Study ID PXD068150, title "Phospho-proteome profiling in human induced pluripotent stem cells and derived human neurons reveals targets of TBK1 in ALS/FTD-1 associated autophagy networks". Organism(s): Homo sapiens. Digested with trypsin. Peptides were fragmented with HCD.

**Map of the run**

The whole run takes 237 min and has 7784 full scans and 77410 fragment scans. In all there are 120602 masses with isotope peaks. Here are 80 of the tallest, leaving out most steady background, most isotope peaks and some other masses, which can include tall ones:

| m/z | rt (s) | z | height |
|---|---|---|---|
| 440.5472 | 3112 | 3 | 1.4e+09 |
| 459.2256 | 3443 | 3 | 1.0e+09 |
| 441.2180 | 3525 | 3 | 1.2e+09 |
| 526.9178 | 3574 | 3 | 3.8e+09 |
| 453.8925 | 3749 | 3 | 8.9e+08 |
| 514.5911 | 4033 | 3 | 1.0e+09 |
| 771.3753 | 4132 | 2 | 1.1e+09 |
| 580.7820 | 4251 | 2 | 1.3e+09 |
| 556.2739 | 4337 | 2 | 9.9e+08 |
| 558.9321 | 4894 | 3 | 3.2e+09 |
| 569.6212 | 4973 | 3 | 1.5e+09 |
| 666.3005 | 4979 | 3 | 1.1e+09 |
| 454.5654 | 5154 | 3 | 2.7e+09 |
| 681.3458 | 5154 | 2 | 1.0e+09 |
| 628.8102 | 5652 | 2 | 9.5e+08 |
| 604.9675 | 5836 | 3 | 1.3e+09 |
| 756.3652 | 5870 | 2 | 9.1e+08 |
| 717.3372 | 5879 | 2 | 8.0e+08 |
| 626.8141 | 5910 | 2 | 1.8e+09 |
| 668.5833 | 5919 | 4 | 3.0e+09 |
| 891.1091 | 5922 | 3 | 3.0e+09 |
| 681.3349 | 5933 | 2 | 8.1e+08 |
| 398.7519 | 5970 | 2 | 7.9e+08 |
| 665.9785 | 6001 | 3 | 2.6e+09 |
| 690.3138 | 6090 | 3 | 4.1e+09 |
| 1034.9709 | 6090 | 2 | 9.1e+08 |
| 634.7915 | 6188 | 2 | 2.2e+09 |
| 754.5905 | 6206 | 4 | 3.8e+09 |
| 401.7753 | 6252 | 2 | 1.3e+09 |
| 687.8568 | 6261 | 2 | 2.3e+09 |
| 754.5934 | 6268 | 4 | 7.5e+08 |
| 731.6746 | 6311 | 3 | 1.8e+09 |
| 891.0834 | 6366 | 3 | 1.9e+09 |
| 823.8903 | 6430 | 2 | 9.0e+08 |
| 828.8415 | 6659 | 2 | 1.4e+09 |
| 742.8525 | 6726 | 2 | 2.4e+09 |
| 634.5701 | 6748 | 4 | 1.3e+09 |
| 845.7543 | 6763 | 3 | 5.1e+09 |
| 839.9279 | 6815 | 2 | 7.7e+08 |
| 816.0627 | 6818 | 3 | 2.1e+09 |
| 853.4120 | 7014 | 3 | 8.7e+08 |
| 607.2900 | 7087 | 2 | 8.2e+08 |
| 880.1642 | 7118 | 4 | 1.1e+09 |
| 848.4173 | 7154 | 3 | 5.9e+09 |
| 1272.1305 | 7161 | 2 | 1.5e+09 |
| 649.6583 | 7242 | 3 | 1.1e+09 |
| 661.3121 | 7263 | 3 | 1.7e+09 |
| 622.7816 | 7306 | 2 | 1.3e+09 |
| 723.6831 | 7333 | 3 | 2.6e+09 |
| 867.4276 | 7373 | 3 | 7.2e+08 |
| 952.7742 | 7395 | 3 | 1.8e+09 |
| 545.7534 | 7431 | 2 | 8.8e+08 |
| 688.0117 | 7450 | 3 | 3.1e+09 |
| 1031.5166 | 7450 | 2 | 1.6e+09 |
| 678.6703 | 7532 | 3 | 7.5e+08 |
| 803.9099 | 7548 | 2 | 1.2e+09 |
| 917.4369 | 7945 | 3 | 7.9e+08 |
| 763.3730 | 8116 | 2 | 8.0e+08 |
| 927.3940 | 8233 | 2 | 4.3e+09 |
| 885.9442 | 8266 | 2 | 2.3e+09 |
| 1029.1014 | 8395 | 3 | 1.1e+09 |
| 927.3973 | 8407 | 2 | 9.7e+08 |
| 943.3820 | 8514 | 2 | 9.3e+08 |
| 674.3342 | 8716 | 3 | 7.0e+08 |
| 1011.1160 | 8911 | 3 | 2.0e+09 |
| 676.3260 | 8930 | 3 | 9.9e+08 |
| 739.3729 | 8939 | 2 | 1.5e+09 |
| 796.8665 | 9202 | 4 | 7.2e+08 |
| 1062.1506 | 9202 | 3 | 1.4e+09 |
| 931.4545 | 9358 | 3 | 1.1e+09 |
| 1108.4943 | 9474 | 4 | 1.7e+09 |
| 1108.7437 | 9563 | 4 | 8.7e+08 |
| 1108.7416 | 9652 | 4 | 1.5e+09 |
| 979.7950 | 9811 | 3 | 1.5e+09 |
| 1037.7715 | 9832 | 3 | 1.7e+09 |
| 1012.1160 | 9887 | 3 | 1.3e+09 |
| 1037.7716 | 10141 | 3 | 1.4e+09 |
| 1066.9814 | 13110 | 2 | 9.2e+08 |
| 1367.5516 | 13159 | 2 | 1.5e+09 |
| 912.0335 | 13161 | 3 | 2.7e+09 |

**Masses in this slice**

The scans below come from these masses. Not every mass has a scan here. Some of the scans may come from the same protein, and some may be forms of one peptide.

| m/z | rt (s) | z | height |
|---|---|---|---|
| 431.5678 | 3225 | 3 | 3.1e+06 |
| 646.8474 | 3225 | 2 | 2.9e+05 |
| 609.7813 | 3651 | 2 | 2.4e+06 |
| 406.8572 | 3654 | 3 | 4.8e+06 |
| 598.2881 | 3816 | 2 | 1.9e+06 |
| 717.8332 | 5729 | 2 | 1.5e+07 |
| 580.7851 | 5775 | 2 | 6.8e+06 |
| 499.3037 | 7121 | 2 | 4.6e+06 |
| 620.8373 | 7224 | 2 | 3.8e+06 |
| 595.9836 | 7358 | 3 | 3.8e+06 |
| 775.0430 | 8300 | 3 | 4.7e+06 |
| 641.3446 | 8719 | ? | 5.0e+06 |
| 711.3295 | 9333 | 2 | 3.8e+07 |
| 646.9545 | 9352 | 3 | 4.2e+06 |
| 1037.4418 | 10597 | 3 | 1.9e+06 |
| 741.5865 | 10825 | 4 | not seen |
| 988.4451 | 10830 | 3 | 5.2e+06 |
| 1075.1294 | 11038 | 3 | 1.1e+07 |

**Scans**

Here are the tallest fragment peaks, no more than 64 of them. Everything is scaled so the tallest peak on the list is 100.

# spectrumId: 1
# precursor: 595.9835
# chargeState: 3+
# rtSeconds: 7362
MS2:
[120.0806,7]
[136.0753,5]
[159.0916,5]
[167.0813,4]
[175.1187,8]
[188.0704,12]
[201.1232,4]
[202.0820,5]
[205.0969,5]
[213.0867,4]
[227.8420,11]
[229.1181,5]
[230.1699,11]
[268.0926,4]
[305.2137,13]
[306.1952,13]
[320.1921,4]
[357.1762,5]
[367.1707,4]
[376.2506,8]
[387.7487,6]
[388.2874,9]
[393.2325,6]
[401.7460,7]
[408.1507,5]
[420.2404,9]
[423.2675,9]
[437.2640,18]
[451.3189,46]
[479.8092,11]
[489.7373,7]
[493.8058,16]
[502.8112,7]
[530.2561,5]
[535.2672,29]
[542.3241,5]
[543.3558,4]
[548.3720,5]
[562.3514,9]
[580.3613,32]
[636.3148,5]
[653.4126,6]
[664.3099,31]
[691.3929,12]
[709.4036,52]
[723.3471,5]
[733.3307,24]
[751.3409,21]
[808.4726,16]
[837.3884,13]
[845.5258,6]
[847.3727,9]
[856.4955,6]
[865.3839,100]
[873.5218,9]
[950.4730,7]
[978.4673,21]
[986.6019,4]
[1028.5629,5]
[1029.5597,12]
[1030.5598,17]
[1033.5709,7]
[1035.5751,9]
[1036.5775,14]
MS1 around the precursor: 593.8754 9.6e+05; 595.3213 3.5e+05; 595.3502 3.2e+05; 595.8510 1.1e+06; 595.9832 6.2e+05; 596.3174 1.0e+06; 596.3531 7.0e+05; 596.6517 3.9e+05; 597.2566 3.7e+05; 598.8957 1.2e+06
Annotated peaks: 451.3189 is y1 +K[+304.2071], 580.3613 is y2 +E, 709.4036 is y3 +E, 808.4726 is y4 +V, 420.2404 is b1 +[+304.2071]-D, 535.2672 is b2 +D, 664.3099 is b3 +E, 751.3409 is b4 +S, 865.3839 is b5 +N, 978.4673 is b6 +L, 562.3514 is y2-18, 691.3929 is y3-18, 733.3307 is b4-18, 847.3727 is b5-18, 636.3148 is a3, 723.3471 is a4, 837.3884 is a5, 950.4730 is a6, 201.1232 is internal-VE-28, 202.0820 is internal-SN, 229.1181 is internal-VE, 305.2137 is whole tag
Ranked matches:
#1 [+304.2071]-DDESNLVEEK[+304.2071] (99%)

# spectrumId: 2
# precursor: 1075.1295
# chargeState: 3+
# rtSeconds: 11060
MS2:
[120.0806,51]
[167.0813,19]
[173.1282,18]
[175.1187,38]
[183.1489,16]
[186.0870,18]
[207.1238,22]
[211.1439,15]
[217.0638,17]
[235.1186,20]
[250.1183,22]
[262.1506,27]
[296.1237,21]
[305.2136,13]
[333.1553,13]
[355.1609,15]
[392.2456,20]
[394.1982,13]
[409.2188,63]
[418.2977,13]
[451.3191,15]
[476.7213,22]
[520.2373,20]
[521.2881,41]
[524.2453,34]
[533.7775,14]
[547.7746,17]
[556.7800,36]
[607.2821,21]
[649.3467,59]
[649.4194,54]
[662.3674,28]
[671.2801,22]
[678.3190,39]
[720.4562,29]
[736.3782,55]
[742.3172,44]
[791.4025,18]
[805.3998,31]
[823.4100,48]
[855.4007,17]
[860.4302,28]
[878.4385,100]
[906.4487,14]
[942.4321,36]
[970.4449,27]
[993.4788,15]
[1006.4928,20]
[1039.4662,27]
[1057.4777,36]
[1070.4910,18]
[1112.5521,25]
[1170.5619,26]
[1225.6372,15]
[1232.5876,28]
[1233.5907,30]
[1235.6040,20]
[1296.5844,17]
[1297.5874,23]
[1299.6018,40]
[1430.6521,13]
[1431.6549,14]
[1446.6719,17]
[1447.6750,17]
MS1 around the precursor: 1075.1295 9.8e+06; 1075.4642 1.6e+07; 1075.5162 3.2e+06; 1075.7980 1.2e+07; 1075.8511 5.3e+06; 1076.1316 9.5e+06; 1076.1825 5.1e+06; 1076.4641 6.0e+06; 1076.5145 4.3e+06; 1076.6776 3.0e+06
Annotated peaks: 175.1187 is y1 +R, 262.1506 is y2 +S, 409.2188 is y3 +F, 524.2453 is y4 +D, 671.2801 is y5 +M[+15.9949], 742.3172 is y6 +A, 855.4007 is y7 +L, 942.4321 is y8 +S, 1070.4910 is y9 +Q, 1296.5844 is y11 +PE, 392.2456 is b1 +[+304.2071]-S, 521.2881 is b2 +E, 649.3467 is b3 +Q, 736.3782 is b4 +S, 823.4100 is b5 +S, 970.4449 is b6 +M[+15.9949], 1057.4777 is b7 +S, 1170.5619 is b8 +I, 1299.6018 is b9 +E, 1446.6719 is b10 +F, 607.2821 is y5-64, 678.3190 is y6-64, 791.4025 is y7-64, 878.4385 is y8-64, 1006.4928 is y9-64, 1232.5876 is y11-64, 805.3998 is b5-18, 906.4487 is b6-64, 993.4788 is b7-64, 1039.4662 is b7-18, 1235.6040 is b9-64, 186.0870 is internal-GQ, 333.1553 is internal-FGQ, 355.1609 is internal-PEQ, 120.0806 is Imm-F, 305.2136 is whole tag, 1233.5907 is y11-64 13C, 1297.5874 is y11 13C, 1447.6750 is b10 13C
Ranked matches:
#1 [+304.2071]-SEQSSM[+15.9949]SIEFGQES[+79.9663]PEQSLAM[+15.9949]DFSR (99%)

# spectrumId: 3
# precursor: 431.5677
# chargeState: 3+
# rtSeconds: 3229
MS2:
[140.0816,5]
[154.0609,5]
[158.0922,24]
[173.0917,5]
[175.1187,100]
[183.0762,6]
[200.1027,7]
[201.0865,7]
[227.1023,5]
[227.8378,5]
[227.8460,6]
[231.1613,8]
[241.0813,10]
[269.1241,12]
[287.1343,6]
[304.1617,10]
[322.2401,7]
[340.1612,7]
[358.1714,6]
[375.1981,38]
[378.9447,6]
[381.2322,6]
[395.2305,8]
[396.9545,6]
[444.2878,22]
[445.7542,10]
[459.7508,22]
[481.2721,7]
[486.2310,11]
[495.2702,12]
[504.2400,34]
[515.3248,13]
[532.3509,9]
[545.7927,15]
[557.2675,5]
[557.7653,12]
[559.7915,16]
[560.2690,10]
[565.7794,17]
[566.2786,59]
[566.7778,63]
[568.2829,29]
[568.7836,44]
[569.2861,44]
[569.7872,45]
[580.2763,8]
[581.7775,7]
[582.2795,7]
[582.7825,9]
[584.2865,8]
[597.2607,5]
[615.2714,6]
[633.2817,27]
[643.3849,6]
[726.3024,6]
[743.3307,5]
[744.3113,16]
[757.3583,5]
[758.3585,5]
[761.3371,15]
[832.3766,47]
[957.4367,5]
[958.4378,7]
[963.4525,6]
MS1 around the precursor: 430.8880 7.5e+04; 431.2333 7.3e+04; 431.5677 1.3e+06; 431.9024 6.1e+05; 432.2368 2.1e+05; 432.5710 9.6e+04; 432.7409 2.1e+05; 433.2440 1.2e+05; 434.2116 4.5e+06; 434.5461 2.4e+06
Annotated peaks: 175.1187 is y1 +R, 304.1617 is y2 +E, 375.1981 is y3 +A, 504.2400 is y4 +E, 633.2817 is y5 +E, 761.3371 is y6 +Q, 832.3766 is y7 +A, 231.1613 is b1^2 +[+304.2071]-R, 532.3509 is b2 +A, 395.2305 is b4^2 +QE, 459.7508 is b5^2 +E, 495.2702 is b6^2 +A, 559.7915 is b7^2 +E, 158.0922 is y1-17, 287.1343 is y2-17, 358.1714 is y3-17, 486.2310 is y4-18, 615.2714 is y5-18, 743.3307 is y6-18, 744.3113 is y6-17, 515.3248 is b2-17, 643.3849 is b3-17, 173.0917 is internal-EA-28, 183.0762 is internal-EA-18, 200.1027 is internal-AQ, 201.0865 is internal-EA
Ranked matches:
#1 [+304.2071]-RAQEEAER (99%)

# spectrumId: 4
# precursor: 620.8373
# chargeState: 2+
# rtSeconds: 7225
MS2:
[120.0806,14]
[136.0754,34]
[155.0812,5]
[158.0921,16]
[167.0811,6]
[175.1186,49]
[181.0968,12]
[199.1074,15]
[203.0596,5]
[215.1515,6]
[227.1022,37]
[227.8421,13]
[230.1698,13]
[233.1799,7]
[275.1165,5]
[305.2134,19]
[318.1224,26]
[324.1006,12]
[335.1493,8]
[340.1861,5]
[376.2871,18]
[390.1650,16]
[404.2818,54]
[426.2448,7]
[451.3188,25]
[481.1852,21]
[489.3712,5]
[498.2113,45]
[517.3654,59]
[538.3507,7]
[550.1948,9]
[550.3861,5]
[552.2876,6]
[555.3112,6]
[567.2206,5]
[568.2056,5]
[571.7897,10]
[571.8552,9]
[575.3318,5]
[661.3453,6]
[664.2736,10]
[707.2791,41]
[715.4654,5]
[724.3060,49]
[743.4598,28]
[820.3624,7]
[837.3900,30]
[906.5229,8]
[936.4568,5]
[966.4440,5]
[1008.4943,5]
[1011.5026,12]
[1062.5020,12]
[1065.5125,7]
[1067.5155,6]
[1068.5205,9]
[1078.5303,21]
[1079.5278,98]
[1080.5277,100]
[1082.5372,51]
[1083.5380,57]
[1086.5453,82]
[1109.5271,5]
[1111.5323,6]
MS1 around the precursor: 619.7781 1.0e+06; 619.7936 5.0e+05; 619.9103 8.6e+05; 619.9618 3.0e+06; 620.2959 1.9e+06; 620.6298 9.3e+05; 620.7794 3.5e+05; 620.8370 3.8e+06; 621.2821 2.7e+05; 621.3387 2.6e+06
Annotated peaks: 175.1186 is y1 +R, 335.1493 is y2 +C[+57.0215], 498.2113 is y3 +Y, 724.3060 is y5 +PE, 837.3900 is y6 +I, 404.2818 is b1 +[+304.2071]-V, 517.3654 is b2 +I, 743.4598 is b4 +PE, 906.5229 is b5 +Y, 158.0921 is y1-17, 318.1224 is y2-17, 481.1852 is y3-17, 707.2791 is y5-17, 820.3624 is y6-17, 376.2871 is a1, 489.3712 is a2, 715.4654 is a4, 340.1861 is internal-IPE, 390.1650 is internal-PEY, 550.1948 is internal-PEYC[+57.0215], 136.0754 is Imm-Y, 305.2134 is whole tag
Ranked matches:
#1 [+304.2071]-VIPEYC[+57.0215]R (99%)

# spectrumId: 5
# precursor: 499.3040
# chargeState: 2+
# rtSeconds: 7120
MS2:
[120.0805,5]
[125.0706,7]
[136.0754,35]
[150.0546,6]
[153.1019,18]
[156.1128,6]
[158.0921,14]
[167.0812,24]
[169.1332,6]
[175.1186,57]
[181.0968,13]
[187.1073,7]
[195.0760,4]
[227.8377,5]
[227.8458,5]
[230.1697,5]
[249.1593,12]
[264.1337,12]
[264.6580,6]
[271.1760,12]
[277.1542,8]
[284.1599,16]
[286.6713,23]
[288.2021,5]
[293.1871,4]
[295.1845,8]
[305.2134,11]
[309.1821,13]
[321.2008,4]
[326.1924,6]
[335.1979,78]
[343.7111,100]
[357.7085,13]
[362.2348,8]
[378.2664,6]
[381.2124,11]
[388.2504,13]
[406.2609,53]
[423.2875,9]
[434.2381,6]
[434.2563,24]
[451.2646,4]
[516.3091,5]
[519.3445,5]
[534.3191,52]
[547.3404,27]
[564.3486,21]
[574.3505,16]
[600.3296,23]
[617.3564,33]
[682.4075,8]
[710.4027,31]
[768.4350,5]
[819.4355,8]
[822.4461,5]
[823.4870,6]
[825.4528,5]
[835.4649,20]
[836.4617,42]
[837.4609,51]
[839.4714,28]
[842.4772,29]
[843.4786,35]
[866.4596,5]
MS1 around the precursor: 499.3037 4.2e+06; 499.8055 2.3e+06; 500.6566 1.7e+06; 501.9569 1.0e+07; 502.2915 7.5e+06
Annotated peaks: none
Ranked matches: no reliable match

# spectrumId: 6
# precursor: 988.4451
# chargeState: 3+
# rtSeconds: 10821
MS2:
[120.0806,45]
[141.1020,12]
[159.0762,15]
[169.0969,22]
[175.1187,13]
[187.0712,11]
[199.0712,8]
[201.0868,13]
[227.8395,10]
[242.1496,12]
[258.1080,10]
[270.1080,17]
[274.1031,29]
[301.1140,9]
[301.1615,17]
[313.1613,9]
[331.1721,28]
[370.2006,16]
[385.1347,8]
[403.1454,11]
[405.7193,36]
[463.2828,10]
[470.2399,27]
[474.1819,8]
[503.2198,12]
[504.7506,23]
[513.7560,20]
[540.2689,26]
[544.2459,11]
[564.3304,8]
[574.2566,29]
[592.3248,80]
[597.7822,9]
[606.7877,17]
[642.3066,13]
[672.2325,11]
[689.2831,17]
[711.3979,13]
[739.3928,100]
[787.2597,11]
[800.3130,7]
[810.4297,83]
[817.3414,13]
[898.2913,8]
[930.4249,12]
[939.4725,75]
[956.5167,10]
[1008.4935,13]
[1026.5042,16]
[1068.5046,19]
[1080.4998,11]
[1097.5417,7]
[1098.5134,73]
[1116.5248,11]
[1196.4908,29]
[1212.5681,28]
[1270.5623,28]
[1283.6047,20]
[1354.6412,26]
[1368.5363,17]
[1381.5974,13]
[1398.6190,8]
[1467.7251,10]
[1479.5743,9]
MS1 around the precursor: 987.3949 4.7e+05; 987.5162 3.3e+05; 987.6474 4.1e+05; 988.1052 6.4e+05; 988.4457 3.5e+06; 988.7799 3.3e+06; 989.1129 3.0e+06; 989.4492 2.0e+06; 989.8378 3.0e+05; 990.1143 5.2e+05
Annotated peaks: 175.1187 is y1 +R, 672.2325 is y6, 787.2597 is y7 +D, 1196.4908 is y11, 1368.5363 is y13 +GD, 463.2828 is b2 +[+304.2071]-GT, 592.3248 is b3 +E, 739.3928 is b4 +F, 810.4297 is b5 +A, 939.4725 is b6 +E, 1026.5042 is b7 +S, 1097.5417 is b8 +A, 1212.5681 is b9 +D, 1283.6047 is b10 +A, 1354.6412 is b11 +A, 1467.7251 is b12 +L, 331.1721 is y3-98, 503.2198 is y5-98, 574.2566 is y6-98, 689.2831 is y7-98, 817.3414 is y8-98, 898.2913 is y8-17, 930.4249 is y9-98, 1098.5134 is y11-98, 1270.5623 is y13-98, 1398.6190 is y14-98, 1479.5743 is y14-17, 1008.4935 is b7-18, 564.3304 is a3, 711.3979 is a4, 141.1020 is internal-PA-28, 159.0762 is internal-SA, 169.0969 is internal-PA, 187.0712 is internal-AD, 201.0868 is internal-AE, 242.1496 is internal-LQ, 258.1080 is internal-ADA, 270.1080 is internal-GDP, 274.1031 is internal-SAD, 301.1140 is internal-QGD, 403.1454 is internal-ESAD, 120.0806 is Imm-F
Ranked matches:
#1 [+304.2071]-GTEFAESADAALQGDPALQDAGDSS[+79.9663]R (55%)
#2 [+304.2071]-GTEFAESADAALQGDPALQDAGDS[+79.9663]SR (45%)

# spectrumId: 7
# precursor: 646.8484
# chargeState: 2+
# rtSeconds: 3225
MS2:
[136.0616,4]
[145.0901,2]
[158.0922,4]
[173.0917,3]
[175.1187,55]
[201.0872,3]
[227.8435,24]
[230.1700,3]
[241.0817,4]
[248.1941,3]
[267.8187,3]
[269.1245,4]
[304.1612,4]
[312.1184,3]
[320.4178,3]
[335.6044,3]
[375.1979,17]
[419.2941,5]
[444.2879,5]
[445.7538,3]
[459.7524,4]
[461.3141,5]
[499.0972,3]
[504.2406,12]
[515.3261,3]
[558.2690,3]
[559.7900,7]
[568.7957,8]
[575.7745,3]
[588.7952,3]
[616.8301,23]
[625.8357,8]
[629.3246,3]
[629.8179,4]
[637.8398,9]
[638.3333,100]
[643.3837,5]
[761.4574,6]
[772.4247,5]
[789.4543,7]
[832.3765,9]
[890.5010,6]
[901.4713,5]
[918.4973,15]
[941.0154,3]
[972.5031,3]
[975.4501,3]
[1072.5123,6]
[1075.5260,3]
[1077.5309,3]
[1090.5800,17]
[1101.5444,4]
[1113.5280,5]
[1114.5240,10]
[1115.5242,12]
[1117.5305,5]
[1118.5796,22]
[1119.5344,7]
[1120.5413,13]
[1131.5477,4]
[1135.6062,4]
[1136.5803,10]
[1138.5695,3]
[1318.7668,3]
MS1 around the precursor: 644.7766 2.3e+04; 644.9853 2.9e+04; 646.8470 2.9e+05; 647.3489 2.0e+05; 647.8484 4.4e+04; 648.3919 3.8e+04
The same neutral mass as scan 3, at another charge and at about the same time. The peaks in common include that scan's b5^2, b7^2, y1, y2, y3, y4 and y7.
Annotated peaks: 175.1187 is y1 +R, 304.1612 is y2 +E, 375.1979 is y3 +A, 504.2406 is y4 +E, 832.3765 is y7 +AQE, 461.3141 is b1 +[+304.2071]-R, 789.4543 is b4 +AQE, 918.4973 is b5 +E, 459.7524 is b5^2, 1118.5796 is b7 +AE, 559.7900 is b7^2, 158.0922 is y1-17, 515.3261 is b2-17, 643.3837 is b3-17, 772.4247 is b4-17, 901.4713 is b5-17, 972.5031 is b6-17, 1101.5444 is b7-17, 761.4574 is a4, 890.5010 is a5, 1090.5800 is a7, 637.8398 is p-18^2, 638.3333 is p-17^2, 173.0917 is internal-EA-28, 201.0872 is internal-EA
Ranked matches:
#1 [+304.2071]-RAQEEAER (95%)

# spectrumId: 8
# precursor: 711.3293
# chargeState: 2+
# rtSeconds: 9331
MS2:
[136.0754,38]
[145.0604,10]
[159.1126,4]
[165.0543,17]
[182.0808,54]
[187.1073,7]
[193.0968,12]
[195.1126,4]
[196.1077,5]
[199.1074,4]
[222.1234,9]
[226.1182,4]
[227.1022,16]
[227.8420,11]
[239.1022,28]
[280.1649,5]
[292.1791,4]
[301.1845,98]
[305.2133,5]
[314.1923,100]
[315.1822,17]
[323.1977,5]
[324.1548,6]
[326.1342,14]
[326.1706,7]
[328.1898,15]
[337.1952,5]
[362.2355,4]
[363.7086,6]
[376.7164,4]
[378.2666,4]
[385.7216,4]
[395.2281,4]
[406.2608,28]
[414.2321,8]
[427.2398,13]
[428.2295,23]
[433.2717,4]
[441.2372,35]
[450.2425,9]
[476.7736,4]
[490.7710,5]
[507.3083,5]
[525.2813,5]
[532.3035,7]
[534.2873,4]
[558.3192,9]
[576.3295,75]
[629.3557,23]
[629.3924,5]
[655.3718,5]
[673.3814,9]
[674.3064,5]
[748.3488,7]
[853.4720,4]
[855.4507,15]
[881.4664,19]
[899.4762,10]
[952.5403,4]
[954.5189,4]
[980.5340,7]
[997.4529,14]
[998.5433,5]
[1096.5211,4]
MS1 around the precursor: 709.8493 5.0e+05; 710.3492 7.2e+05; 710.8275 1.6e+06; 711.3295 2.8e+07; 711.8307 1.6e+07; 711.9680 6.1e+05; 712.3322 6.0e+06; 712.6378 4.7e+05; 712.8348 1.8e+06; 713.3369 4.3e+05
Annotated peaks: 182.0808 is y1 +Y, 239.1022 is y2 +G, 326.1342 is y3 +S, 748.3488 is y7, 406.2608 is b1 +[+304.2071]-T, 507.3083 is b2 +T, 674.3064 is b3 +S[+79.9663], 997.4529 is b6 +PPE, 1096.5211 is b7 +V, 576.3295 is b3-98, 673.3814 is b4-98, 899.4762 is b6-98, 998.5433 is b7-98, 378.2666 is a1, 324.1548 is internal-PPE, 326.1706 is internal-PEV, 136.0754 is Imm-Y, 305.2133 is whole tag
Ranked matches:
#1 [+304.2071]-TTS[+79.9663]PPEVSGY (99%)

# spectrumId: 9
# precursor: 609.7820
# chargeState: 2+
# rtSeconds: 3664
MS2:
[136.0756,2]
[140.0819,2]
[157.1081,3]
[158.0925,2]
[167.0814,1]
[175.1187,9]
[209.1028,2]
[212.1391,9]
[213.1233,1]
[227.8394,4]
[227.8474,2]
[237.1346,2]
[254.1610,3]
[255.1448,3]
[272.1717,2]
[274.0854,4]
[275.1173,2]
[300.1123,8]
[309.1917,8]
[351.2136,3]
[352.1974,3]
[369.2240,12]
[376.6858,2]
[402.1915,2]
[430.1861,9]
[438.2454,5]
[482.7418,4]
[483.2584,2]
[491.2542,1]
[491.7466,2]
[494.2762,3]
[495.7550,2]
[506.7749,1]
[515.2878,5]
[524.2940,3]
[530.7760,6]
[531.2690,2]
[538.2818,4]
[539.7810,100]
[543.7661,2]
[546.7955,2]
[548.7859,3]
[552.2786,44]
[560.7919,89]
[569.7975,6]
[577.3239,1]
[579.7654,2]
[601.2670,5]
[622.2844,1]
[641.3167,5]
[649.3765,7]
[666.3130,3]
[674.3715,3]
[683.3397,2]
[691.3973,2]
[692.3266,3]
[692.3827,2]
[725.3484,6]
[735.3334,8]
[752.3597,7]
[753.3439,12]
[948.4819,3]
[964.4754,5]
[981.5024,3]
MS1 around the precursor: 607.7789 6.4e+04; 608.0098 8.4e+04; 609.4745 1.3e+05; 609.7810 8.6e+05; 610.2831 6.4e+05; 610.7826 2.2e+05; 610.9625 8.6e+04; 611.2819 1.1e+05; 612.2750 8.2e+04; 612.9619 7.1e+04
Annotated peaks: 175.1187 is y1 +R, 272.1717 is y2 +P, 369.2240 is y3 +P, 692.3266 is y5 +RS[+79.9663], 274.0854 is b2 +[+42.0106]-AC[+57.0215], 430.1861 is b3 +R, 683.3397 is b5 +PR, 157.1081 is y1-18, 158.0925 is y1-17, 254.1610 is y2-18, 255.1448 is y2-17, 351.2136 is y3-18, 352.1974 is y3-17, 438.2454 is y4-98, 691.3973 is y6-98, 666.3130 is b5-17, 752.3597 is b6-98, 376.6858 is b6-98^2, 402.1915 is a3, 560.7919 is p-98^2, 601.2670 is p-17^2
Ranked matches:
#1 [+42.0106]-AC[+57.0215]RPRS[+79.9663]PPR (99%)

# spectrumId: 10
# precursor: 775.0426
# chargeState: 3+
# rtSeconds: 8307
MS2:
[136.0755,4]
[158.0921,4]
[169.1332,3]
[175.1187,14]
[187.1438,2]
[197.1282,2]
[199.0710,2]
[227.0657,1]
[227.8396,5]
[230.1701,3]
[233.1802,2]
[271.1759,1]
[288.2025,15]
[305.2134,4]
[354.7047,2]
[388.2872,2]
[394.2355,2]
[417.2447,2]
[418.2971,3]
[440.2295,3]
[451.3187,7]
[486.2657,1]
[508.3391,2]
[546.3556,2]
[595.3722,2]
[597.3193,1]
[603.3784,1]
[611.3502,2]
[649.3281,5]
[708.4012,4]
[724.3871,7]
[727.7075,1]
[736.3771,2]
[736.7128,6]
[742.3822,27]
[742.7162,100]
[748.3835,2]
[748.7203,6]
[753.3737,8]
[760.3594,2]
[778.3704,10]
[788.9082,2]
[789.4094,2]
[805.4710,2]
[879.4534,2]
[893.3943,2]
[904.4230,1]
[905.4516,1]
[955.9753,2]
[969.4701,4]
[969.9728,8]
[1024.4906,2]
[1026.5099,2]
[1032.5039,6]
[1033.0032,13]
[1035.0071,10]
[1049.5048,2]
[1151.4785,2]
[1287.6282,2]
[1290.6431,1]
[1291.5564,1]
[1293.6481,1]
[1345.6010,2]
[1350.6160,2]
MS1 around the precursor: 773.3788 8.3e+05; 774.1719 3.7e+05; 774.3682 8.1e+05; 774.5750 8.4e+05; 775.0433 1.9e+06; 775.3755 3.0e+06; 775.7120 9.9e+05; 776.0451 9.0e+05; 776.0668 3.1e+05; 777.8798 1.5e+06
Annotated peaks: 175.1187 is y1 +R, 288.2025 is y2 +L, 417.2447 is y3 +E, 418.2971 is b1 +[+304.2071]-L, 546.3556 is b2 +Q, 603.3784 is b3 +G, 805.4710 is b5 +TT, 724.3871 is b10^2, 788.9082 is b11^2 +E, 158.0921 is y1-17, 271.1759 is y2-17, 486.2657 is y4-98, 649.3281 is y5-98, 778.3704 is y6-98, 893.3943 is y7-98, 1151.4785 is y9-98, 904.4230 is y15-98^2, 969.4701 is b14-98^2, 742.3822 is p-98^3, 136.0755 is Imm-Y, 305.2134 is whole tag, 789.4094 is b11^2 13C, 969.9728 is b14-98^2 13C
Ranked matches:
#1 [+304.2071]-LQGTTIREEDEYS[+79.9663]ELR (99%)

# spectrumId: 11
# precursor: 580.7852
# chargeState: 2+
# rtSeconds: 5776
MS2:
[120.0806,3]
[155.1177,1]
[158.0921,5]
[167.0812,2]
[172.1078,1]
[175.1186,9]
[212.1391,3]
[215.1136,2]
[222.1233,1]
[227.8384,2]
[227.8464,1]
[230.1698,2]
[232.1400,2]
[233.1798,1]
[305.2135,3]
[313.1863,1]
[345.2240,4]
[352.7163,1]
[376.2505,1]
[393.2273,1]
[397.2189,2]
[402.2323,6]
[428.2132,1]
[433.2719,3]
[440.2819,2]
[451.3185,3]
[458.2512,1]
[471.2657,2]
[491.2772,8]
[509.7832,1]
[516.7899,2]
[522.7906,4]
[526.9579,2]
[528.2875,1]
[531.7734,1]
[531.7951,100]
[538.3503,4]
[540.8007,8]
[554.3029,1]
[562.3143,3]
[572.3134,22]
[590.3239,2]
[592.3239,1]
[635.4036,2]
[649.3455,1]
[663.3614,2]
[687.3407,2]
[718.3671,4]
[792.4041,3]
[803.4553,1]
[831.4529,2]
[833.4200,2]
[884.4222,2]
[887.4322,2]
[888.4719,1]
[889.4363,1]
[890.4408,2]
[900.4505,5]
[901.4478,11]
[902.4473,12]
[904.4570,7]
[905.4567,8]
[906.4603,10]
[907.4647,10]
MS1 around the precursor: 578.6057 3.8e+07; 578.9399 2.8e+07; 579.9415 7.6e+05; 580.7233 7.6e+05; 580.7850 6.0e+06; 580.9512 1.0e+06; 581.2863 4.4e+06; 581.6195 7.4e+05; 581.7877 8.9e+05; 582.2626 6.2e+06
Annotated peaks: 175.1186 is y1 +R, 232.1400 is y2 +G, 345.2240 is y3 +L, 376.2505 is b1 +[+304.2071]-A, 491.2772 is b2 +D, 592.3239 is b3 +T, 649.3455 is b4 +G, 158.0921 is y1-17, 215.1136 is y2-17, 471.2657 is y5-98, 572.3134 is y6-98, 687.3407 is y7-98, 718.3671 is b5-98, 831.4529 is b6-98, 888.4719 is b7-98, 531.7951 is p-98^2, 305.2135 is whole tag
Ranked matches:
#1 [+304.2071]-ADTGS[+79.9663]LGR (99%)

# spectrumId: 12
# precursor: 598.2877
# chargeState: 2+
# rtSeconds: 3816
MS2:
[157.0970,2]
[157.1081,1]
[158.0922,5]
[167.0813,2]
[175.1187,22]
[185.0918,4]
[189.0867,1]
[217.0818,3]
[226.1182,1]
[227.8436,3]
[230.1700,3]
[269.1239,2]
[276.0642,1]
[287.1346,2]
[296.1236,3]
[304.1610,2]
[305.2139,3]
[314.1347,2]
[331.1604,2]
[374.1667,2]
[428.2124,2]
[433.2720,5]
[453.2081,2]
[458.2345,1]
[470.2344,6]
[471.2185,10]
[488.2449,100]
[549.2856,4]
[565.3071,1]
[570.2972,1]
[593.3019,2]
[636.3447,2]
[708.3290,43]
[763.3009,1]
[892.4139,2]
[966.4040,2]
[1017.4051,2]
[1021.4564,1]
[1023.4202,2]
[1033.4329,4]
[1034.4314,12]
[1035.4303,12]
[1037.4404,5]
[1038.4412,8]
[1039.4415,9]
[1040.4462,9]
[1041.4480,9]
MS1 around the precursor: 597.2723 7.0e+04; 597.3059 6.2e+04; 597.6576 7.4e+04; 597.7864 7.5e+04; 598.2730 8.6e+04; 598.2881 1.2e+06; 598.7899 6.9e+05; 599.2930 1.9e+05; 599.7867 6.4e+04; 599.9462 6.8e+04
Annotated peaks: 175.1187 is y1 +R, 304.1610 is y2 +E, 488.2449 is y4 +PS, 763.3009 is y6 +C[+57.0215]D, 433.2720 is b1 +[+304.2071]-Q, 593.3019 is b2 +C[+57.0215], 708.3290 is b3 +D, 892.4139 is b5 +PS, 1021.4564 is b6 +E, 157.1081 is y1-18, 158.0922 is y1-17, 287.1346 is y2-17, 374.1667 is y3-17, 470.2344 is y4-18, 471.2185 is y4-17, 565.3071 is a2, 157.0970 is internal-PS-28, 167.0813 is internal-PS-18, 185.0918 is internal-PS, 189.0867 is internal-SE-28, 217.0818 is internal-SE, 276.0642 is internal-C[+57.0215]D, 296.1236 is internal-PSE-18, 314.1347 is internal-PSE, 305.2139 is whole tag
Ranked matches:
#1 [+304.2071]-QC[+57.0215]DPSER (99%)

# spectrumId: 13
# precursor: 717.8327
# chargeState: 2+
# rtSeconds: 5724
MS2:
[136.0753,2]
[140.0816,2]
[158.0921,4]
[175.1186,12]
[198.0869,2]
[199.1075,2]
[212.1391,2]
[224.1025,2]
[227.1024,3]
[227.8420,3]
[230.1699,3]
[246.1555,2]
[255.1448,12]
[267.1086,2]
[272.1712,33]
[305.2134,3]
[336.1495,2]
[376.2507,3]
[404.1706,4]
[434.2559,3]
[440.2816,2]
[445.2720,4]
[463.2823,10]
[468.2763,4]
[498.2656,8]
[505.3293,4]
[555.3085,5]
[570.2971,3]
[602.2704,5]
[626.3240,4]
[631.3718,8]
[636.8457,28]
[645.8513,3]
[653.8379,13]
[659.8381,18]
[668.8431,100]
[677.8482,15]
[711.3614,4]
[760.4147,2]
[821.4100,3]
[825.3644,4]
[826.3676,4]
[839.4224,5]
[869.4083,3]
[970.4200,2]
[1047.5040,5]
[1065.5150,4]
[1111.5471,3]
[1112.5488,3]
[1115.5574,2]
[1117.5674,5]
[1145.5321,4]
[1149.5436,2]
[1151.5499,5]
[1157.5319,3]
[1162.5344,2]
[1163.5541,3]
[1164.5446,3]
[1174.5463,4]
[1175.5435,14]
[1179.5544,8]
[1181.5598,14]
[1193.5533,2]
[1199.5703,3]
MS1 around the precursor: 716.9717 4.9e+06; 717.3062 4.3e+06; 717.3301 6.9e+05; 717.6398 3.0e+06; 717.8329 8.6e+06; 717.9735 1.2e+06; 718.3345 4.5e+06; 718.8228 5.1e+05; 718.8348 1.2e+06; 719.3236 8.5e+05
Annotated peaks: 175.1186 is y1 +R, 272.1712 is y2 +P, 498.2656 is y4 +PE, 626.3240 is y5 +Q, 468.2763 is b1 +[+304.2071]-Y, 555.3085 is b2 +S, 158.0921 is y1-17, 255.1448 is y2-17, 869.4083 is y8-98, 711.3614 is b4-98, 839.4224 is b5-98, 1065.5150 is b7-98, 440.2816 is a1, 668.8431 is p-98^2, 199.1075 is internal-PE-28, 227.1024 is internal-PE, 136.0753 is Imm-Y, 305.2134 is whole tag
Ranked matches:
#1 [+304.2071]-YSSS[+79.9663]QPEPR (60%)
#2 [+304.2071]-YSS[+79.9663]SQPEPR (35%)

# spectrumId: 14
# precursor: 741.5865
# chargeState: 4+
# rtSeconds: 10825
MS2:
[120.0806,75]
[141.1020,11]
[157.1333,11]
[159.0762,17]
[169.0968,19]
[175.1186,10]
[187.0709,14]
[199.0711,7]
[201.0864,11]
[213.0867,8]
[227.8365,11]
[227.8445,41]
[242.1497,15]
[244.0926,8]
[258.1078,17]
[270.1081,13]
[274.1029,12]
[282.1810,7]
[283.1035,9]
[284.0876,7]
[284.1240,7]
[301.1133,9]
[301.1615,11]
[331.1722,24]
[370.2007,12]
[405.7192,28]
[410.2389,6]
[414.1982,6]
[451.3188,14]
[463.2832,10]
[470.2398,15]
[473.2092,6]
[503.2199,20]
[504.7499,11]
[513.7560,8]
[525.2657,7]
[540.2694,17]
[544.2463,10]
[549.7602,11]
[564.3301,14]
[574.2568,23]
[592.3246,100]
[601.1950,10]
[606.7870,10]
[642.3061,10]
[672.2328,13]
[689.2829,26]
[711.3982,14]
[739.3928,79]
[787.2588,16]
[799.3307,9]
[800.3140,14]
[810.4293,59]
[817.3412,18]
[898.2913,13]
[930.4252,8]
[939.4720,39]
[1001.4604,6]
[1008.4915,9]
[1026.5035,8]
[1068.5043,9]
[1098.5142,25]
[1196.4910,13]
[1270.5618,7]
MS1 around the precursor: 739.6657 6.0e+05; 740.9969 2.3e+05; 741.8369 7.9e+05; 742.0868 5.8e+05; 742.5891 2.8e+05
Annotated peaks: 175.1186 is y1 +R, 601.1950 is y5, 672.2328 is y6 +A, 787.2588 is y7 +D, 1196.4910 is y11, 463.2832 is b2 +[+304.2071]-GT, 592.3246 is b3 +E, 739.3928 is b4 +F, 810.4293 is b5 +A, 939.4720 is b6 +E, 1026.5035 is b7 +S, 331.1722 is y3-98, 503.2199 is y5-98, 574.2568 is y6-98, 689.2829 is y7-98, 817.3412 is y8-98, 898.2913 is y8-17, 930.4252 is y9-98, 1001.4604 is y10-98, 1098.5142 is y11-98, 549.7602 is y11-98^2, 1270.5618 is y13-98, 1008.4915 is b7-18, 564.3301 is a3, 711.3982 is a4, 141.1020 is internal-PA-28, 159.0762 is internal-SA, 169.0968 is internal-PA, 187.0709 is internal-AD, 201.0864 is internal-AE, 213.0867 is internal-DP, 242.1497 is internal-LQ, 244.0926 is internal-QD, 258.1078 is internal-ADA, 270.1081 is internal-GDP, 274.1029 is internal-SAD, 282.1810 is internal-PAL, 284.1240 is internal-DPA, 301.1133 is internal-QGD, 410.2389 is internal-PALQ, 414.1982 is internal-LQGD, 525.2657 is internal-PALQD, 120.0806 is Imm-F
Ranked matches:
#1 [+304.2071]-GTEFAESADAALQGDPALQDAGDSS[+79.9663]R (60%)
#2 [+304.2071]-GTEFAESADAALQGDPALQDAGDS[+79.9663]SR (35%)

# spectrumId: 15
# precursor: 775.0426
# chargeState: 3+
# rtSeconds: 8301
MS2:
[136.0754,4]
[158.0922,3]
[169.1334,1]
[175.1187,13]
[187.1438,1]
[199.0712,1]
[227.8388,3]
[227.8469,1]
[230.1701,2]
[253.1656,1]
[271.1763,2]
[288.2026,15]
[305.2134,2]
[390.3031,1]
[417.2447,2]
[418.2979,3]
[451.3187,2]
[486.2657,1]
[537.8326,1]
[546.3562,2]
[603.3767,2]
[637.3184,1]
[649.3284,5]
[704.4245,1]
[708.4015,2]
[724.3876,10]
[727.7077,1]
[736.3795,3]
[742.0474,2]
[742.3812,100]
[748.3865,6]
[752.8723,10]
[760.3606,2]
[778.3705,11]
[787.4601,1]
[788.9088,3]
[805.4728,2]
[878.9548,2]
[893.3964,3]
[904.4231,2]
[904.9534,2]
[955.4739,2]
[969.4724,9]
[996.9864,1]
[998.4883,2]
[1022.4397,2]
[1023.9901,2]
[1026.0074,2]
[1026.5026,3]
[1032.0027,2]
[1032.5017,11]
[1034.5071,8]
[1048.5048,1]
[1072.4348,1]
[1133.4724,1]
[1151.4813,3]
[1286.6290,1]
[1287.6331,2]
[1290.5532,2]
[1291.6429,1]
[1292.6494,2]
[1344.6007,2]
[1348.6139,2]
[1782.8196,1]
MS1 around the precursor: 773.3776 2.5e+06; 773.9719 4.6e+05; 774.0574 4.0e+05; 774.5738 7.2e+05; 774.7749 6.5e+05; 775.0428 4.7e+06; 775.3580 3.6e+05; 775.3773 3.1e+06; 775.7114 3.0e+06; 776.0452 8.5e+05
Same precursor as scan 10 and at about the same time. Recurring here: scan 10's b2, b3, b5, b10^2, b11^2, y1, y2 and y3.
Annotated peaks: 175.1187 is y1 +R, 288.2026 is y2 +L, 417.2447 is y3 +E, 418.2979 is b1 +[+304.2071]-L, 546.3562 is b2 +Q, 603.3767 is b3 +G, 704.4245 is b4 +T, 805.4728 is b5 +T, 537.8326 is b7^2 +IR, 724.3876 is b10^2 +EED, 788.9088 is b11^2 +E, 158.0922 is y1-17, 271.1763 is y2-17, 486.2657 is y4-98, 649.3284 is y5-98, 778.3705 is y6-98, 893.3964 is y7-98, 1022.4397 is y8-98, 1151.4813 is y9-98, 904.4231 is y15-98^2, 787.4601 is b5-18, 904.9534 is b13-98^2, 969.4724 is b14-98^2, 1026.0074 is b15-98^2, 390.3031 is a1, 742.3812 is p-98^3, 136.0754 is Imm-Y, 305.2134 is whole tag, 1026.5026 is b15-98^2 13C
Ranked matches:
#1 [+304.2071]-LQGTTIREEDEYS[+79.9663]ELR (99%)

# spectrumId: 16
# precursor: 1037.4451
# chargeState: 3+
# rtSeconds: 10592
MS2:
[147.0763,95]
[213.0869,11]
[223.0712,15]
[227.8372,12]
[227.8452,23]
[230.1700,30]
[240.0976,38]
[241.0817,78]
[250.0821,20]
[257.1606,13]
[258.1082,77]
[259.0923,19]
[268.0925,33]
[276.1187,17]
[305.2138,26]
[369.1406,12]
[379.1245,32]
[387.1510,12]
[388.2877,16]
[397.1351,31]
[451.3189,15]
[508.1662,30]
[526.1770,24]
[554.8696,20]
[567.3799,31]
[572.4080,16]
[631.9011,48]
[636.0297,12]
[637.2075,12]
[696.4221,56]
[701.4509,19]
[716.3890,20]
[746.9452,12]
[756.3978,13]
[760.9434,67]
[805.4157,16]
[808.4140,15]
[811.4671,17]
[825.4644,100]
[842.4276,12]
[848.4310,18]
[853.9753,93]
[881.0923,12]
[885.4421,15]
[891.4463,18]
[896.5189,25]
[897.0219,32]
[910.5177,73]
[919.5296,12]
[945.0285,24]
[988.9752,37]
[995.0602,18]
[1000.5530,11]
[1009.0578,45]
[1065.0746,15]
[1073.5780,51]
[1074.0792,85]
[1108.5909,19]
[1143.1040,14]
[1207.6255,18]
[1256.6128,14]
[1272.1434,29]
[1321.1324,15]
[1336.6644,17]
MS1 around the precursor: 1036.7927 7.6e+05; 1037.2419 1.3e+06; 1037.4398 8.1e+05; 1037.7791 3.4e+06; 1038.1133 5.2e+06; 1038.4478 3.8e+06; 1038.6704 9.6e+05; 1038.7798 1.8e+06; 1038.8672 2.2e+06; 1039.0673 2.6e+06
Annotated peaks: none
Ranked matches: not identified

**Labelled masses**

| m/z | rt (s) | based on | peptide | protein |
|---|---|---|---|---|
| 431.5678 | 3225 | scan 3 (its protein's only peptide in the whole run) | [+304.2071]-RAQEEAER | EZR (rests on one peptide) |
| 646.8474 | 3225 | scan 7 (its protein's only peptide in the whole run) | [+304.2071]-RAQEEAER | EZR (rests on one peptide) |
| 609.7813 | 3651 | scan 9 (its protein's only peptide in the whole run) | [+42.0106]-AC[+57.0215]RPRS[+79.9663]PPR | SLBP (rests on one peptide) |
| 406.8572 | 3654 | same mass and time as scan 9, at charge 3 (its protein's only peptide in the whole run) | [+42.0106]-AC[+57.0215]RPRS[+79.9663]PPR | SLBP (rests on one peptide) |
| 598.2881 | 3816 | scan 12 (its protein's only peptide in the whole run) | [+304.2071]-QC[+57.0215]DPSER | MTARC1 (rests on one peptide) |
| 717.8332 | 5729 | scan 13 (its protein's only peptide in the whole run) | [+304.2071]-YSSS[+79.9663]QPEPR (site uncertain) | CHEK1 (rests on one peptide) |
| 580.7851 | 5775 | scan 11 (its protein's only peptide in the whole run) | [+304.2071]-ADTGS[+79.9663]LGR | SOWAHD (rests on one peptide) |
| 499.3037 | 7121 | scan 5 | unknown | - |
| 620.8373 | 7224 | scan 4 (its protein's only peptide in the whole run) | [+304.2071]-VIPEYC[+57.0215]R | ARCN1 (rests on one peptide) |
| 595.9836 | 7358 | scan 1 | [+304.2071]-DDESNLVEEK[+304.2071] | KLC1 (or a close relative) |
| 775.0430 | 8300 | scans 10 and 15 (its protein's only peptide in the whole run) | [+304.2071]-LQGTTIREEDEYS[+79.9663]ELR | MCC (rests on one peptide) |
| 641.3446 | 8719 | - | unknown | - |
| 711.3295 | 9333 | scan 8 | [+304.2071]-TTS[+79.9663]PPEVSGY | MAP1B |
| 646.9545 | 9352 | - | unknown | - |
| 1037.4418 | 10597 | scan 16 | unknown | - |
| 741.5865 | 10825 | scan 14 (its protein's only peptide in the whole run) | [+304.2071]-GTEFAESADAALQGDPALQDAGDSS[+79.9663]R (site uncertain) | GYPC (rests on one peptide) |
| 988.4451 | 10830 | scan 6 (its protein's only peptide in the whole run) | [+304.2071]-GTEFAESADAALQGDPALQDAGDSS[+79.9663]R (site uncertain) | GYPC (rests on one peptide) |
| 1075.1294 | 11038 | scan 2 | [+304.2071]-SEQSSM[+15.9949]SIEFGQES[+79.9663]PEQSLAM[+15.9949]DFSR | MAP1B |

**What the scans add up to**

- Scans 2 and 8: 2 peptides of Microtubule-associated protein 1B (MAP1B, P46821). These scans cover residues 1640-1664 and 1963-1972 of its 2468 residues.